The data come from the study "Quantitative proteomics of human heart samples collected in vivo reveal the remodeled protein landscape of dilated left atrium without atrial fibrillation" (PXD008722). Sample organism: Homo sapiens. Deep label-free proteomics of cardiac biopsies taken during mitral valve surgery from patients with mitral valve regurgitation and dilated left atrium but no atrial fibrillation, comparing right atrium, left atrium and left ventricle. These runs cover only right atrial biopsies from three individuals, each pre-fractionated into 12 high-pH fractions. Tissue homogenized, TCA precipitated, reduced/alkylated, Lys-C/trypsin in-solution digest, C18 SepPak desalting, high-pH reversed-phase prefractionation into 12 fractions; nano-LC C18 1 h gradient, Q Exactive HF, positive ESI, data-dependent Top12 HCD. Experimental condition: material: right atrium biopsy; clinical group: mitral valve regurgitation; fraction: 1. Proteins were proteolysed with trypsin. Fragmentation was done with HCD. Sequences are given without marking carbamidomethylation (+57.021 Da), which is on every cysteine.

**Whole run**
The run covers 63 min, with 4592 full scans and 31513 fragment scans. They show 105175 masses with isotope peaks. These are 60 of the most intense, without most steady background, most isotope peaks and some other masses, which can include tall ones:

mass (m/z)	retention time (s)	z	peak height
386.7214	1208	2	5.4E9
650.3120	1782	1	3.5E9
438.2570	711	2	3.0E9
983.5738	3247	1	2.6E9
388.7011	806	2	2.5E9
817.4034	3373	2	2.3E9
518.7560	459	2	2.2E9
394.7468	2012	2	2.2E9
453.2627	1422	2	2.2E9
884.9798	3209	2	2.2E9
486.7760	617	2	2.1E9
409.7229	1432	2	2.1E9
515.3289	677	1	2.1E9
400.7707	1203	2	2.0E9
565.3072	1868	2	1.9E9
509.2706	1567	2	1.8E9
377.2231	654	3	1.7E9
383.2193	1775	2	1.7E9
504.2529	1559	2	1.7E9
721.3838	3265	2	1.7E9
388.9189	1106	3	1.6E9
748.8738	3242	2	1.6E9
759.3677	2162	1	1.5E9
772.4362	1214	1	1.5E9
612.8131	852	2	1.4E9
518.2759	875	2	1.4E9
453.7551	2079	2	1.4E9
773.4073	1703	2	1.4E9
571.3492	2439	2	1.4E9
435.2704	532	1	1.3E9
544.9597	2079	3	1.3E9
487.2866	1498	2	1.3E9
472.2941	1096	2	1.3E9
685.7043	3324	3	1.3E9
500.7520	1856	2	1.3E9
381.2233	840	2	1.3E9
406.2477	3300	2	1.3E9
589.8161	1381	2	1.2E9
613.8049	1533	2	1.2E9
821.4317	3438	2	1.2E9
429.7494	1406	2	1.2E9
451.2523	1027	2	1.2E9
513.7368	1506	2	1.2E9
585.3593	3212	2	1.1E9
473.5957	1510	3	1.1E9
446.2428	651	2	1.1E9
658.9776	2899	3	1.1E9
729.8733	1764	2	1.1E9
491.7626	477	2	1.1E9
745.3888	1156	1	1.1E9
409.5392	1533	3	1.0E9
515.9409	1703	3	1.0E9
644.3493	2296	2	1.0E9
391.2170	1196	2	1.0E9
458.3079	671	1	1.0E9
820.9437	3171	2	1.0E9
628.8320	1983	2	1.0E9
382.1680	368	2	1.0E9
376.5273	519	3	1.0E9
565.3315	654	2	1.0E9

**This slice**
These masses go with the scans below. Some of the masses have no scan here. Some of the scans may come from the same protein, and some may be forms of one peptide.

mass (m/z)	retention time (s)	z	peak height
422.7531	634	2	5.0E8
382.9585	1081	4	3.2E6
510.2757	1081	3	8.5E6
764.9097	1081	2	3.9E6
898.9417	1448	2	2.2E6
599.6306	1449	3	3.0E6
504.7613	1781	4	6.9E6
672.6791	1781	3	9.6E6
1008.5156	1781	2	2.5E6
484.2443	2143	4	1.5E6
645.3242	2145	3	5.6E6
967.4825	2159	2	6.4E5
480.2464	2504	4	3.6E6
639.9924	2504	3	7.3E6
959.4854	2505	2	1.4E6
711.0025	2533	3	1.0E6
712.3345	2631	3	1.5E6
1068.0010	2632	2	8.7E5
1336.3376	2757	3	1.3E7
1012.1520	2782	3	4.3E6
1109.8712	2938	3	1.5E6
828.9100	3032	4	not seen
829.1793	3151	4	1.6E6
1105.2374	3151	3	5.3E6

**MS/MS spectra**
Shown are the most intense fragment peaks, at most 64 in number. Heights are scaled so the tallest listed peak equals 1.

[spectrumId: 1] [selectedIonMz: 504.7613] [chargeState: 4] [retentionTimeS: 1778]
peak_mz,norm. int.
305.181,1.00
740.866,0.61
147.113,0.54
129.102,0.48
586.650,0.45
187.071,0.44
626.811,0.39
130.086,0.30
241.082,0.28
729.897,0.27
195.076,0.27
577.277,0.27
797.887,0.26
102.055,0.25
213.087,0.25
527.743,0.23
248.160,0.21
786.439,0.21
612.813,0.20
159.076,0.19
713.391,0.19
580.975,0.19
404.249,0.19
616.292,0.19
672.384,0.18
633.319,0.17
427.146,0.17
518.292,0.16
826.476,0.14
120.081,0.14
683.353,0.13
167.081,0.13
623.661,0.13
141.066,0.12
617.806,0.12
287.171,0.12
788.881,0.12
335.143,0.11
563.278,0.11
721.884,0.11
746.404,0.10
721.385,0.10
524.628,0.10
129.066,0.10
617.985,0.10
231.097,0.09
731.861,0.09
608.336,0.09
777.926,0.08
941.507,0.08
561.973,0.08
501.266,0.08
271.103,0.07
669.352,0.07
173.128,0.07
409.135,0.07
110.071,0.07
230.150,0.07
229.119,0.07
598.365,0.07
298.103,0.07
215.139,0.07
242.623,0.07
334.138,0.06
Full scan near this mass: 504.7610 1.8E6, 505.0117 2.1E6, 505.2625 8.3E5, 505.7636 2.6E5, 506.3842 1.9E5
Peptide: EEGELDKDRVVIDNVGTK
Assignment confidence: 0.99
Source protein: Titin (TTN, Q8WZ42)
Peaks accounted for: 102.055 = a1+; 129.102 = y1-H2O+; 130.086 = y1-NH3+; 141.066 = internal GT-H2O; 147.113 = y1+; 159.076 = internal GT; 187.071 = internal EG; 229.119 = internal LD; 230.150 = y2-H2O+; 231.097 = a2+; 241.082 = b2-H2O+; 248.160 = y2+; 287.171 = y3-H2O+; 298.103 = b3-H2O+; 305.181 = y3+; 404.249 = y4+; 427.146 = b4-H2O+; 501.266 = y5-NH3+; 518.292 = y5+; 524.628 = y14+++; 527.743 = b9-H2O++; 577.277 = b10-H2O++; 586.650 = y16+++; 608.336 = y11++; 616.292 = y6-NH3+; 626.811 = b11-H2O++; 633.319 = y6+; 672.384 = y12++; 683.353 = b12-H2O++; 721.385 = y13-NH3++; 721.884 = y13-NH3++ M+1; 729.897 = y13++; 740.866 = b13-H2O++; 746.404 = y7+; 777.926 = y14-NH3++; 786.439 = y14++; 797.887 = b14-H2O++

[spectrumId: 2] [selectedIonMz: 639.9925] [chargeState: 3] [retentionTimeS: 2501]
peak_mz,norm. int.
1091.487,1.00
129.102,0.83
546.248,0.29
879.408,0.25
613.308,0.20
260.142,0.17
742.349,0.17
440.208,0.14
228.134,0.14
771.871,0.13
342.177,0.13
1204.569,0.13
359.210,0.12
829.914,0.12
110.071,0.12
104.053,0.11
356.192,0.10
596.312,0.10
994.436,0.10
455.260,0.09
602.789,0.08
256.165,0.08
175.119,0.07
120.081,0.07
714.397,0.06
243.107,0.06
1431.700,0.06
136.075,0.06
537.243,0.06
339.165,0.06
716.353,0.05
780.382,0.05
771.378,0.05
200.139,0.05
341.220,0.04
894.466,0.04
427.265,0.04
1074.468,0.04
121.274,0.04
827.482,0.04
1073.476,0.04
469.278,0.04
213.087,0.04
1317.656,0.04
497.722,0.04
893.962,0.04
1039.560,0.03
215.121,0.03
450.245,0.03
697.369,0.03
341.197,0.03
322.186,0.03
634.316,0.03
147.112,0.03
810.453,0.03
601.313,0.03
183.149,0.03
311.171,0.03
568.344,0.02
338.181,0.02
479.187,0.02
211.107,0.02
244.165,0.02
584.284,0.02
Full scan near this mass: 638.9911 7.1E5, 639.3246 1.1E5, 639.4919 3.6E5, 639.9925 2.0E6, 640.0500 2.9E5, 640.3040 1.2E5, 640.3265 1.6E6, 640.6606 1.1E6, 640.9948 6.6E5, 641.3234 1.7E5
Peptide: MKVQNLLPDHEYQFR
Assignment confidence: 0.99
Source protein: Titin (TTN, Q8WZ42)
Peaks accounted for: 104.053 = immonium M; 110.071 = immonium H; 120.081 = immonium F; 136.075 = immonium Y; 175.119 = y1+; 200.139 = internal VQ-CO; 213.087 = internal PD; 228.134 = internal VQ; 243.107 = internal QN; 260.142 = b2+; 322.186 = y2+; 341.197 = b3-H2O+; 341.220 = internal NLL; 342.177 = internal VQN; 356.192 = internal QNL; 359.210 = b3+; 440.208 = y6++; 450.245 = y3+; 455.260 = internal VQNL; 469.278 = internal QNLL; 479.187 = internal PDHE; 497.722 = y7++; 537.243 = y8-H2O++; 546.248 = y8++; 584.284 = b5-NH3+; 596.312 = y14+++; 601.313 = b5+; 602.789 = y9++; 613.308 = y4+; 634.316 = precursor-NH3+++; 697.369 = b6-NH3+; 714.397 = b6+; 716.353 = y11++; 742.349 = y5+; 771.378 = y12-H2O++; 771.871 = y12-NH3++; 780.382 = y12++; 810.453 = b7-NH3+; 827.482 = b7+; 829.914 = y13++; 879.408 = y6+; 893.962 = y14++; 894.466 = y14++ M+1; 994.436 = y7+; 1039.560 = b9+; 1073.476 = y8-H2O+; 1074.468 = y8-NH3+; 1091.487 = y8+; 1204.569 = y9+; 1317.656 = y10+; 1431.700 = y11+

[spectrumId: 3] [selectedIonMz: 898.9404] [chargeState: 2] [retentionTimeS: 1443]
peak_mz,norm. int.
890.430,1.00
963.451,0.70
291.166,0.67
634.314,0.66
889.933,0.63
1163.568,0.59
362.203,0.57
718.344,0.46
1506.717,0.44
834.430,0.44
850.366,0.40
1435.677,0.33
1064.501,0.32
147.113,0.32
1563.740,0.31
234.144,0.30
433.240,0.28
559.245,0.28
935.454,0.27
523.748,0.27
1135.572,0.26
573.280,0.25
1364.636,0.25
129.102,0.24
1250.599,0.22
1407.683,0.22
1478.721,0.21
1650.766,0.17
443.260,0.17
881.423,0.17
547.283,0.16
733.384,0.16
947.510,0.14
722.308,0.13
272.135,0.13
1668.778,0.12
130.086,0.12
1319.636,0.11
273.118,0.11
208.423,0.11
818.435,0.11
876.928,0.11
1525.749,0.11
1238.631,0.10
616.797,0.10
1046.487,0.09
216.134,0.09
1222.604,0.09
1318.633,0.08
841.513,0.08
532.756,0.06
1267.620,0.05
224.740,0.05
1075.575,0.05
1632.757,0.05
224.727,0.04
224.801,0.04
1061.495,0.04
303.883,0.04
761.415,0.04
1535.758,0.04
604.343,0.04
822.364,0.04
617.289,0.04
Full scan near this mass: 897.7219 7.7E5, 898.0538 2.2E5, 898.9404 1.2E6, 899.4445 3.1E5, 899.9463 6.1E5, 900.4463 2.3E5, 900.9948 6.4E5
Peptide: RDTGEYQITVSNAAGSK
Assignment confidence: 0.99
Source protein: Titin (TTN, Q8WZ42)
Peaks accounted for: 129.102 = y1-H2O+; 130.086 = y1-NH3+; 147.113 = y1+; 216.134 = y2-H2O+; 234.144 = y2+; 272.135 = b2+; 273.118 = internal SNA; 291.166 = y3+; 362.203 = y4+; 433.240 = y5+; 523.748 = b9-H2O++; 532.756 = b9++; 547.283 = y6+; 559.245 = b5+; 573.280 = b10-H2O++; 616.797 = b11-H2O++; 617.289 = y7-NH3+; 634.314 = y7+; 718.344 = b13++; 722.308 = b6+; 733.384 = y8+; 834.430 = y9+; 850.366 = b7+; 889.933 = precursor-H2O++; 890.430 = precursor-NH3++; 935.454 = a8+; 947.510 = y10+; 963.451 = b8+; 1046.487 = b9-H2O+; 1064.501 = b9+; 1075.575 = y11+; 1135.572 = a10+; 1163.568 = b10+; 1222.604 = a11+; 1238.631 = y12+; 1250.599 = b11+; 1364.636 = b12+; 1407.683 = y14-NH3+; 1435.677 = b13+; 1478.721 = a14+; 1506.717 = b14+; 1525.749 = y15+; 1563.740 = b15+; 1632.757 = b16-H2O+; 1650.766 = b16+

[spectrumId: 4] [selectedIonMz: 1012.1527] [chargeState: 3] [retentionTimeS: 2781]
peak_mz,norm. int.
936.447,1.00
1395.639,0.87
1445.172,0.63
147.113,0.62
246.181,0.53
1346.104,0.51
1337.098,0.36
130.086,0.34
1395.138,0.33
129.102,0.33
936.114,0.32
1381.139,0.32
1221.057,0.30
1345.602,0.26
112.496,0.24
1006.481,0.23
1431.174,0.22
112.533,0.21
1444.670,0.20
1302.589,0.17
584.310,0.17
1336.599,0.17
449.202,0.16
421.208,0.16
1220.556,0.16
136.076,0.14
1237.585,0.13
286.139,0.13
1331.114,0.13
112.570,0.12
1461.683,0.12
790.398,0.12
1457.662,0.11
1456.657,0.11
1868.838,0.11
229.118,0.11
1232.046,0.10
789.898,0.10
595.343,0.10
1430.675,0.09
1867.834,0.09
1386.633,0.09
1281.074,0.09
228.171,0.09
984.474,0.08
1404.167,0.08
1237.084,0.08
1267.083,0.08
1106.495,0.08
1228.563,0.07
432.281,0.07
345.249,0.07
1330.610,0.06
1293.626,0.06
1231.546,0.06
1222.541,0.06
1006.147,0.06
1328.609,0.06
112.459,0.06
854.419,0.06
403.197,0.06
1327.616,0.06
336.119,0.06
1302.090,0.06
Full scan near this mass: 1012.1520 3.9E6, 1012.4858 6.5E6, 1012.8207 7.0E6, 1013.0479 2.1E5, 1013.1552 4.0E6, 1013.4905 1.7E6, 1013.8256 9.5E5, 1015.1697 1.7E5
Peptide: IDGYITSYREEEQPADRWTEYSVVK
Assignment confidence: 0.99
Source protein: Titin (TTN, Q8WZ42)
Peaks accounted for: 129.102 = y1-H2O+; 130.086 = y1-NH3+; 136.076 = immonium Y; 147.113 = y1+; 228.171 = y2-H2O+; 229.118 = b2+; 246.181 = y2+; 286.139 = b3+; 336.119 = internal DGY; 345.249 = y3+; 421.208 = a4+; 432.281 = y4+; 449.202 = b4+; 584.310 = y9++; 595.343 = y5+; 789.898 = y13++; 790.398 = y13++ M+1; 854.419 = y14++; 936.114 = y23+++; 936.447 = y23+++ M+1; 1006.147 = precursor-H2O+++; 1006.481 = precursor-NH3+++; 1220.556 = b20++; 1221.057 = b20++ M+1; 1228.563 = y20-NH3++; 1237.084 = y20++; 1237.585 = y20++ M+1; 1293.626 = y21++; 1302.090 = b21++; 1327.616 = b11+; 1328.609 = b11+ M+1; 1336.599 = b22-H2O++; 1337.098 = b22-NH3++; 1345.602 = b22++; 1346.104 = b22++ M+1; 1386.633 = b23-NH3++; 1395.138 = b23++; 1395.639 = b23++ M+1; 1444.670 = b24++; 1445.172 = b24++ M+1; 1456.657 = b12+; 1457.662 = b12+ M+1; 1867.834 = b16+; 1868.838 = b16+ M+1

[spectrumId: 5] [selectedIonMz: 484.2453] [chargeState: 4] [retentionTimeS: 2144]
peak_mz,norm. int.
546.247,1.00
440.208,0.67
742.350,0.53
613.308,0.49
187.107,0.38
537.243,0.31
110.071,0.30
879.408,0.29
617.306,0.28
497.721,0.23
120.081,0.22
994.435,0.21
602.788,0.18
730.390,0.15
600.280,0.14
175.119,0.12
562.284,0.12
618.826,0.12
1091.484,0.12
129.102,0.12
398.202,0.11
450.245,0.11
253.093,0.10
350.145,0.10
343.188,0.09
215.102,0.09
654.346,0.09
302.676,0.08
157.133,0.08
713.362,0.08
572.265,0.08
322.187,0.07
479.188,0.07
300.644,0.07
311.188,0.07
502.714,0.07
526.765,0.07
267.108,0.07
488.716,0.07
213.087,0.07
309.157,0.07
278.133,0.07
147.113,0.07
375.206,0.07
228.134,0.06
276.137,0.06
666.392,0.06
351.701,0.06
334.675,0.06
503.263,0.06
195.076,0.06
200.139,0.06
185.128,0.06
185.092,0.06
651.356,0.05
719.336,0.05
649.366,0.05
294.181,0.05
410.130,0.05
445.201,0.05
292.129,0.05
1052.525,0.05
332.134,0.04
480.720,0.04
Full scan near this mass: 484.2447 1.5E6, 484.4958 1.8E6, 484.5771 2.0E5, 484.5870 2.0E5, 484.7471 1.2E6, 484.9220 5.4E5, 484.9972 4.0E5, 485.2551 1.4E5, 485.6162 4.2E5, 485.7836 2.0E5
Relative to scan 2, this peptide measures about 16.00 Da heavier. Shared peaks include scan 2's y5+, y6+, y6++, y7+, y7++, y8+, y8++ and y9++. Moved by the same mass: scan 2's b2+ to 276.137, b3+ to 375.206, b5+ to 617.306, b6+ to 730.390.
Peptide: M[Oxidation]KVQNLLPDHEYQFR
Assignment confidence: 0.99
Source protein: Titin (TTN, Q8WZ42)
Peaks accounted for: 110.071 = immonium H; 120.081 = immonium F; 175.119 = y1+; 185.092 = internal PD-CO; 200.139 = internal VQ-CO; 213.087 = internal PD; 228.134 = internal VQ; 253.093 = internal DH; 267.108 = internal HE; 276.137 = b2+; 292.129 = internal YQ; 300.644 = b5-NH3++; 309.157 = b5++; 322.187 = y2+; 350.145 = internal PDH; 375.206 = b3+; 440.208 = y6++; 450.245 = y3+; 479.188 = internal PDHE; 488.716 = y7-H2O++; 497.721 = y7++; 503.263 = b4+; 537.243 = y8-H2O++; 546.247 = y8++; 600.280 = b5-NH3+; 602.788 = y9++; 613.308 = y4+; 617.306 = b5+; 666.392 = b6-CH4SO+; 713.362 = b6-NH3+; 730.390 = b6+; 742.350 = y5+; 879.408 = y6+; 994.435 = y7+; 1091.484 = y8+

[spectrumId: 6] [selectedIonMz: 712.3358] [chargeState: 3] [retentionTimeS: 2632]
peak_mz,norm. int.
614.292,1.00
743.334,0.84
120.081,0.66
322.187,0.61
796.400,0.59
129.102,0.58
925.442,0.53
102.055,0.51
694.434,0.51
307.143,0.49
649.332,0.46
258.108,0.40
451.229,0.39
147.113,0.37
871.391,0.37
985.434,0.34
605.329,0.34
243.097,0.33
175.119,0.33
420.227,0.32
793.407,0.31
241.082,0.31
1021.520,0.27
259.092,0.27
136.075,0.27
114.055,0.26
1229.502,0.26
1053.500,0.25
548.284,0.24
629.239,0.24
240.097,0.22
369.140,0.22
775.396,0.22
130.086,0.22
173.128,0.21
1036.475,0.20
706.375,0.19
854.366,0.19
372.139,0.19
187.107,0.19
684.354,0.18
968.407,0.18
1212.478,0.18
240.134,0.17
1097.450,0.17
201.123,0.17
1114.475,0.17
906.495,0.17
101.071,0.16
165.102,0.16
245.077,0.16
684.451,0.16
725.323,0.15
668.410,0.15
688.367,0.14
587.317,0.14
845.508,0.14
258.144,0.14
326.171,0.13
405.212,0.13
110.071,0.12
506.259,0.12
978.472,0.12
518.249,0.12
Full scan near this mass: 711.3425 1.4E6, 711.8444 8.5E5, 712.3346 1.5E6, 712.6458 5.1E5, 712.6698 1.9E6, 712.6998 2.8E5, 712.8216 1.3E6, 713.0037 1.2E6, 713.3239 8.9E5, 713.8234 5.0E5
Peptide: KEFTVTSLDENQEYEFR
Assignment confidence: 0.99
Source protein: Titin (TTN, Q8WZ42)
Peaks accounted for: 101.071 = immonium Q; 102.055 = immonium E; 120.081 = immonium F; 136.075 = immonium Y; 173.128 = internal TV-CO; 175.119 = y1+; 201.123 = internal TV; 240.097 = internal QE-H2O; 240.134 = b2-H2O+; 245.077 = internal DE; 258.108 = internal QE; 258.144 = b2+; 322.187 = y2+; 405.212 = b3+; 451.229 = y3+; 506.259 = b4+; 587.317 = b5-H2O+; 605.329 = b5+; 614.292 = y4+; 688.367 = b6-H2O+; 706.375 = b6+; 725.323 = y5-H2O+; 743.334 = y5+; 775.396 = b7-H2O+; 793.407 = b7+; 854.366 = y6-NH3+; 871.391 = y6+; 906.495 = b8+; 968.407 = y7-NH3+; 985.434 = y7+; 1021.520 = b9+; 1097.450 = y8-NH3+; 1114.475 = y8+; 1212.478 = y9-NH3+; 1229.502 = y9+

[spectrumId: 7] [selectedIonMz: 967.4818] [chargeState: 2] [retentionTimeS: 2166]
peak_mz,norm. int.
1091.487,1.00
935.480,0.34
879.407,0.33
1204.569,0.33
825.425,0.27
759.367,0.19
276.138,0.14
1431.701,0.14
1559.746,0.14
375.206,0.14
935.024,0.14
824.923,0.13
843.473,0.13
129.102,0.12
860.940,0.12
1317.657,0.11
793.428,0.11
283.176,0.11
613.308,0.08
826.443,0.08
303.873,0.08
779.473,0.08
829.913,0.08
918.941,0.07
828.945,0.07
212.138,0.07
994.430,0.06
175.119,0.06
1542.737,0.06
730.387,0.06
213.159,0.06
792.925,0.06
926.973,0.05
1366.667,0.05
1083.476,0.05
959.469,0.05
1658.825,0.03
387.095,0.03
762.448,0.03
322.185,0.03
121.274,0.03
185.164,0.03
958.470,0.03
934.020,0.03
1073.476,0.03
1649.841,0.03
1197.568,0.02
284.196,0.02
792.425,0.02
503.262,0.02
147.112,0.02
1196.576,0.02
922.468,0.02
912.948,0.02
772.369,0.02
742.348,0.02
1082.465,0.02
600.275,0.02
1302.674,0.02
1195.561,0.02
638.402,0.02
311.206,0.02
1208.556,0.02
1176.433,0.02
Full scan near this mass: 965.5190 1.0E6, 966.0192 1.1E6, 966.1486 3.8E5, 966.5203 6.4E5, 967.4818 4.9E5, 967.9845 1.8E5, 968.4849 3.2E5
The same neutral mass as scan 5, at another charge and at about the same time. Recurring here: scan 5's b6+, y1+, y2+, y4+, y5+, y6+, y7+ and y8+.
Peptide: M[Oxidation]KVQNLLPDHEYQFR
Assignment confidence: 0.99
Source protein: Titin (TTN, Q8WZ42)
Peaks accounted for: 175.119 = y1+; 212.138 = b2-CH4SO+; 276.138 = b2+; 311.206 = b3-CH4SO+; 322.185 = y2+; 375.206 = b3+; 503.262 = b4+; 600.275 = b5-NH3+; 613.308 = y4+; 730.387 = b6+; 742.348 = y5+; 779.473 = b7-CH4SO+; 826.443 = b7-NH3+; 829.913 = y13++; 843.473 = b7+; 879.407 = y6+; 935.480 = precursor-CH4SO++; 958.470 = precursor-H2O++; 994.430 = y7+; 1073.476 = y8-H2O+; 1091.487 = y8+; 1204.569 = y9+; 1317.657 = y10+; 1431.701 = y11+; 1542.737 = y12-NH3+; 1559.746 = y12+; 1658.825 = y13+

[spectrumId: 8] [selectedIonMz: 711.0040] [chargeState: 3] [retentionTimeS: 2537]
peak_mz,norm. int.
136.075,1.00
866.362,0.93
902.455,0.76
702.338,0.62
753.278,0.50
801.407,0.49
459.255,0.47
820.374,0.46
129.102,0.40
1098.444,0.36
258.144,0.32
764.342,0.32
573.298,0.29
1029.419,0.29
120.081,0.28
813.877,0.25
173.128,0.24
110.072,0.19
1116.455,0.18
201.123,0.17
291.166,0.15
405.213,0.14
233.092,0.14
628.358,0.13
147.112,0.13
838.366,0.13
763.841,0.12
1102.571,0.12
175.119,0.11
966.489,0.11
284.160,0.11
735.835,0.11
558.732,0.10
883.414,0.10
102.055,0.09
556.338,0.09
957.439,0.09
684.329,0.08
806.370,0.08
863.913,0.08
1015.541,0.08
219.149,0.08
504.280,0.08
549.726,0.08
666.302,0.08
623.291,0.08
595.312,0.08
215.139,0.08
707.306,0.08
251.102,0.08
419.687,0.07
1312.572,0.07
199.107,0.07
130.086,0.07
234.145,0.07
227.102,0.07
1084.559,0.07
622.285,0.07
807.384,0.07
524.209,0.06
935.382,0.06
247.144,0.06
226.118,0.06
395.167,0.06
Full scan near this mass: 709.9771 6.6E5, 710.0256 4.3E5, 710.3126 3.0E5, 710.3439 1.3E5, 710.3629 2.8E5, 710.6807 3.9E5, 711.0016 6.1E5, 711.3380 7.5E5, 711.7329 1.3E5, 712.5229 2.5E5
Peptide: N[Deamidated]AAHEDGGIYSLTVENPAGSK
Assignment confidence: 0.98
Source protein: Titin (TTN, Q8WZ42)
Peaks accounted for: 102.055 = immonium E; 110.072 = immonium H; 129.102 = y1-H2O+; 130.086 = y1-NH3+; 136.075 = immonium Y; 147.112 = y1+; 173.128 = internal SL-CO; 201.123 = internal SL; 215.139 = internal LT; 226.118 = internal PAG; 233.092 = internal YS-H2O; 234.145 = y2+; 251.102 = internal YS; 291.166 = y3+; 395.167 = b4+; 459.255 = y5+; 524.209 = b5+; 549.726 = b11-H2O++; 558.732 = b11++; 573.298 = y6+; 684.329 = y7-H2O+; 702.338 = y7+; 753.278 = b8+; 801.407 = y8+; 838.366 = a9+; 866.362 = b9+; 902.455 = y9+; 1015.541 = y10+; 1029.419 = b10+; 1084.559 = y11-H2O+; 1098.444 = b11-H2O+; 1102.571 = y11+; 1116.455 = b11+; 1312.572 = b13-H2O+

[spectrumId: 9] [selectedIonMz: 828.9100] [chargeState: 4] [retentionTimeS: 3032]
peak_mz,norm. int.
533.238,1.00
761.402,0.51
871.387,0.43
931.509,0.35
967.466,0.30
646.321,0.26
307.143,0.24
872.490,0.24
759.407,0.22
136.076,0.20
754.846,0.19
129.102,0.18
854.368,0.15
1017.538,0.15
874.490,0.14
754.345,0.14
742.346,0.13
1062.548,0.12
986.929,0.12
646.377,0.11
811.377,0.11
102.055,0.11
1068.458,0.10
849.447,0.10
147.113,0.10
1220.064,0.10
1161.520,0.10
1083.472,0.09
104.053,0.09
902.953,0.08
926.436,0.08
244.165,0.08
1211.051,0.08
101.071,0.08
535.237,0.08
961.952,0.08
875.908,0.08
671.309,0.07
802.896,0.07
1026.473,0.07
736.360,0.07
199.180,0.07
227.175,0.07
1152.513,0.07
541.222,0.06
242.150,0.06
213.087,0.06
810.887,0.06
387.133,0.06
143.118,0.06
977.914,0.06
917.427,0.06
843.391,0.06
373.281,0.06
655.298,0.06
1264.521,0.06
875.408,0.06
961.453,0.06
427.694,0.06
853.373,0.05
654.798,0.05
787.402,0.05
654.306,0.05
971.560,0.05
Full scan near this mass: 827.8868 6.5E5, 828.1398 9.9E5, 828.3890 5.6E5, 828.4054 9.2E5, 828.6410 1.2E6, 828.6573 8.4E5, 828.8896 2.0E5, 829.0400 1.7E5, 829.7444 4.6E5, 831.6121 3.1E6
Peptide: AMKDGVHDIPEDAQLETAENSSVIIIPECK as its M+3 isotope
Assignment confidence: 0.85
Competing matches: something unlisted, 0.15
Source protein: Titin (TTN, Q8WZ42)
Peaks accounted for: 101.071 = immonium Q; 102.055 = immonium E; 104.053 = immonium M; 129.102 = y1-H2O+; 147.113 = y1+; 307.143 = y2+; 387.133 = internal PEC; 427.694 = b8++; 533.238 = y4+; 541.222 = internal PEDAQ; 646.321 = y5+; 654.306 = internal PEDAQL; 654.798 = b12++; 655.298 = b12++ M+1; 754.345 = b14++; 754.846 = b14++ M+1; 759.407 = y6+; 810.887 = b15++; 872.490 = y7+; 875.408 = b16++; 875.908 = b16++ M+1; 917.427 = b17-NH3++; 961.453 = b18++; 961.952 = b18++ M+1; 967.466 = b9+; 971.560 = y8+; 1161.520 = b22-NH3++; 1211.051 = b23-NH3++

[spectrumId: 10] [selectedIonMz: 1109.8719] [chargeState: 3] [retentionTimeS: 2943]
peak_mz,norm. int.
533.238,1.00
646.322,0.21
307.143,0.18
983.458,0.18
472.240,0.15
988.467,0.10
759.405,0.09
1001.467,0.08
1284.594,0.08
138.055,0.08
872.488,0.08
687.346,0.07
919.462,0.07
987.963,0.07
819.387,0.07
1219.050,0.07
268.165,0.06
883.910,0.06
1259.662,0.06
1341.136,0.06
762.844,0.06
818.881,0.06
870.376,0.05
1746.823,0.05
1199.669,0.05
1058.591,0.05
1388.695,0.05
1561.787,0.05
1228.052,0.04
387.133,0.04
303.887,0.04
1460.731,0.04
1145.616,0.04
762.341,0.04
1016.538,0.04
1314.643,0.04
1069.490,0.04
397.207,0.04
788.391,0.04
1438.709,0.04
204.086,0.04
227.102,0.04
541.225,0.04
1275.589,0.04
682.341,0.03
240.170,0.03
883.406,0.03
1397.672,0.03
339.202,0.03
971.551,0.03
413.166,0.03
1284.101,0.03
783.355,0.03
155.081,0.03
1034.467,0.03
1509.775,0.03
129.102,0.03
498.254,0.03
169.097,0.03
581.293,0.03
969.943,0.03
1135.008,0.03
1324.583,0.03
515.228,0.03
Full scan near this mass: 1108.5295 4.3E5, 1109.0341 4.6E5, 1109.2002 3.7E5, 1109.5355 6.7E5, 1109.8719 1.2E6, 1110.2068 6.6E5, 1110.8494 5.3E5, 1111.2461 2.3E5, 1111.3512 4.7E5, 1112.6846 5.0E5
Peptide: AM[Oxidation]KDGVHDIPEDAQLETAENSSVIIIPECK as its M+2 isotope
Assignment confidence: 0.65
Competing matches: AM[Oxidation]KDGVHDIPEDAQLETAEN[Deamidated]SSVIIIPECK as its M+1 isotope, 0.20; AM[Oxidation]KDGVHDIPEDAQ[Deamidated]LETAENSSVIIIPECK as its M+1 isotope, 0.10
Deamidation and a 13C precursor both add about 1 Da.
Source protein: Titin (TTN, Q8WZ42)
Peaks accounted for (first sequence): 129.102 = y1-H2O+; 155.081 = b2-CH4SO+; 227.102 = internal PE; 307.143 = y2+; 387.133 = internal PEC; 413.166 = internal PEDA; 472.240 = internal QLET; 515.228 = y4-H2O+; 533.238 = y4+; 541.225 = internal PEDAQ; 646.322 = y5+; 759.405 = y6+; 762.341 = b14++; 762.844 = b14++ M+1; 818.881 = b15++; 819.387 = b15++ M+1; 870.376 = b8+; 872.488 = y7+; 883.406 = b16++; 883.910 = b16++ M+1; 919.462 = b9-CH4SO+; 971.551 = y8+; 983.458 = b9+; 1058.591 = y9+; 1145.616 = y10+; 1219.050 = b23-NH3++; 1259.662 = y11+; 1275.589 = b24-NH3++; 1284.101 = b24++; 1284.594 = b24++ M+1; 1324.583 = b12+; 1388.695 = y12+

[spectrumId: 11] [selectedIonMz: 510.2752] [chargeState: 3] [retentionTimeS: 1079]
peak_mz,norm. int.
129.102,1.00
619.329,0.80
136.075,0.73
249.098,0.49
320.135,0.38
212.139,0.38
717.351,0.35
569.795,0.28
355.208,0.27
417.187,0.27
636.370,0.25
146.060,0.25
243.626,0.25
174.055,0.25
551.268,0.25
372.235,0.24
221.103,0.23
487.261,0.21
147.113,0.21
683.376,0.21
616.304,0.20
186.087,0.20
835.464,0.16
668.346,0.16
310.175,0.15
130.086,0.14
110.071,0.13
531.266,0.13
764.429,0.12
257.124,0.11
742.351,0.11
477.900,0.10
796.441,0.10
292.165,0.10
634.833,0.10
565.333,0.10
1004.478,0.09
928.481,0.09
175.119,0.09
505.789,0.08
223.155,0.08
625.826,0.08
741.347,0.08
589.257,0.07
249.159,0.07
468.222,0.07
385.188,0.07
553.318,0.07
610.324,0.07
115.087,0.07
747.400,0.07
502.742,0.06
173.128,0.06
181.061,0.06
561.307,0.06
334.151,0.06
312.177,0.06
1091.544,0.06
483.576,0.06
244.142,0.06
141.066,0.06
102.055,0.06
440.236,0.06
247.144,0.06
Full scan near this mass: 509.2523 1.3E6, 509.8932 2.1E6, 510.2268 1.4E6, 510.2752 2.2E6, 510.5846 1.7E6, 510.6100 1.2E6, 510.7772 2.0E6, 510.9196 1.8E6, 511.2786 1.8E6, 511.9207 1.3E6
Peptide: YKVTGLRDGQTYK
Assignment confidence: 0.90
Source protein: Titin (TTN, Q8WZ42)
Peaks accounted for: 129.102 = y1-H2O+; 130.086 = y1-NH3+; 136.075 = immonium Y; 147.113 = y1+; 292.165 = b2+; 310.175 = y2+; 487.261 = b9-NH3++; 569.795 = y10++; 610.324 = b11++; 619.329 = y11++; 683.376 = y12++

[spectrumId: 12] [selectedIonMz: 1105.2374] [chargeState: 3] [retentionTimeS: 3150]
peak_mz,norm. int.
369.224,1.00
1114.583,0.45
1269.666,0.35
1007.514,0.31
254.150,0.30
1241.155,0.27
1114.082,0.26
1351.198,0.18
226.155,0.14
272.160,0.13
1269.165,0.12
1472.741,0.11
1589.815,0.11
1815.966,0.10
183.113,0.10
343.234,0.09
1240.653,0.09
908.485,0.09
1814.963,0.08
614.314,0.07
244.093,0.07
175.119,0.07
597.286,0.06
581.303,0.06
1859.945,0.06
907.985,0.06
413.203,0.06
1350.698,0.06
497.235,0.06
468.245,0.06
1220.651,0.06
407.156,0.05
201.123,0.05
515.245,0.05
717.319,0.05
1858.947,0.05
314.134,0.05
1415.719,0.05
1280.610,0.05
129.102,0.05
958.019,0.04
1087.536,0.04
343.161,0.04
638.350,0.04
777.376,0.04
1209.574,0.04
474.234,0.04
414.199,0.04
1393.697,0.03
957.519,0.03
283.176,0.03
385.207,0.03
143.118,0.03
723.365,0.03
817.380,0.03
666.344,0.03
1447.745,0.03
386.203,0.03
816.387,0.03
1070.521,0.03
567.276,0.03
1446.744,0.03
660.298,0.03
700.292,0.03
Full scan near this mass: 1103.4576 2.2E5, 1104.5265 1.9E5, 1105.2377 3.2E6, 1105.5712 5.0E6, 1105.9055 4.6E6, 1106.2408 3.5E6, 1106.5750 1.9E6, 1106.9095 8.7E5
Peptide: VTAVNEYGPGVPTDVPKPVLASDPLSEPDPPR
Assignment confidence: 0.99
Source protein: Titin (TTN, Q8WZ42)
Peaks accounted for: 175.119 = y1+; 183.113 = b2-H2O+; 201.123 = b2+; 226.155 = internal PK; 244.093 = internal NE; 254.150 = b3-H2O+; 272.160 = b3+; 314.134 = internal PTD; 343.161 = internal VNE; 369.224 = y3+; 386.203 = internal TAVN; 407.156 = internal NEY; 413.203 = internal VPTD; 414.199 = internal AVNE; 468.245 = b5-NH3+; 567.276 = internal PGVPTD; 581.303 = y5+; 597.286 = b6-NH3+; 614.314 = b6+; 638.350 = internal PTDVPK; 777.376 = b7+; 816.387 = b8-H2O+; 817.380 = b8-NH3+; 907.985 = y17++; 908.485 = y17++ M+1; 957.519 = y18++; 958.019 = y18++ M+1; 1007.514 = y9+; 1070.521 = b11-NH3+; 1087.536 = b11+; 1114.082 = y21++; 1114.583 = y21++ M+1; 1209.574 = y11+; 1240.653 = y24++; 1269.165 = y25++; 1269.666 = y25++ M+1; 1280.610 = y12+; 1350.698 = y26++; 1393.697 = y13+; 1415.719 = b28++; 1589.815 = y15+; 1814.963 = y17+; 1815.966 = y17+ M+1

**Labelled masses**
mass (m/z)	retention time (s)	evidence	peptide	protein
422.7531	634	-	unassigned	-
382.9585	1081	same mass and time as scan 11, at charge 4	YKVTGLRDGQTYK	TTN
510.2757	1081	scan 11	YKVTGLRDGQTYK	TTN
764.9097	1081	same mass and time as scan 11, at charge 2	YKVTGLRDGQTYK	TTN
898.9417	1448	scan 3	RDTGEYQITVSNAAGSK	TTN
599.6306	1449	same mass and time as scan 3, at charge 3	RDTGEYQITVSNAAGSK	TTN
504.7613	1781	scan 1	EEGELDKDRVVIDNVGTK	TTN
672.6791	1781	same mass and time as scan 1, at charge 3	EEGELDKDRVVIDNVGTK	TTN
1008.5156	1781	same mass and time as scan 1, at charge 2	EEGELDKDRVVIDNVGTK	TTN
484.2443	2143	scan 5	M[Oxidation]KVQNLLPDHEYQFR	TTN
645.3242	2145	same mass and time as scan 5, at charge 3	M[Oxidation]KVQNLLPDHEYQFR	TTN
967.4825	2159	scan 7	M[Oxidation]KVQNLLPDHEYQFR	TTN
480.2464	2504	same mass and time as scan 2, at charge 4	MKVQNLLPDHEYQFR	TTN
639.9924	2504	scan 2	MKVQNLLPDHEYQFR	TTN
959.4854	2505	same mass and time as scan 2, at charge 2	MKVQNLLPDHEYQFR	TTN
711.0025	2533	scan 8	N[Deamidated]AAHEDGGIYSLTVENPAGSK	TTN
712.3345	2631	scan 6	KEFTVTSLDENQEYEFR	TTN
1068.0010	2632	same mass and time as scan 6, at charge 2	KEFTVTSLDENQEYEFR	TTN
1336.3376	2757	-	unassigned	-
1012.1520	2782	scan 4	IDGYITSYREEEQPADRWTEYSVVK	TTN
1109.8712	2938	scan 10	AM[Oxidation]KDGVHDIPEDAQLETAENSSVIIIPECK as its M+2 isotope (uncertain)	TTN
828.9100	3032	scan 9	AMKDGVHDIPEDAQLETAENSSVIIIPECK as its M+3 isotope	TTN
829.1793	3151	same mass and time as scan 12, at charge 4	VTAVNEYGPGVPTDVPKPVLASDPLSEPDPPR	TTN
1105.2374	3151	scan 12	VTAVNEYGPGVPTDVPKPVLASDPLSEPDPPR	TTN

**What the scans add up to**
- Scans 1, 2, 3, 4, 5, 6, 7, 8, 9, 10, 11 and 12: 9 peptides of Titin (TTN, Q8WZ42). These scans cover residues 16068-16085, 16780-16809, 18101-18113, 18205-18225, 18503-18519, 19382-19396, 19487-19503, 19699-19730 and 19757-19781 of its 34350 residues.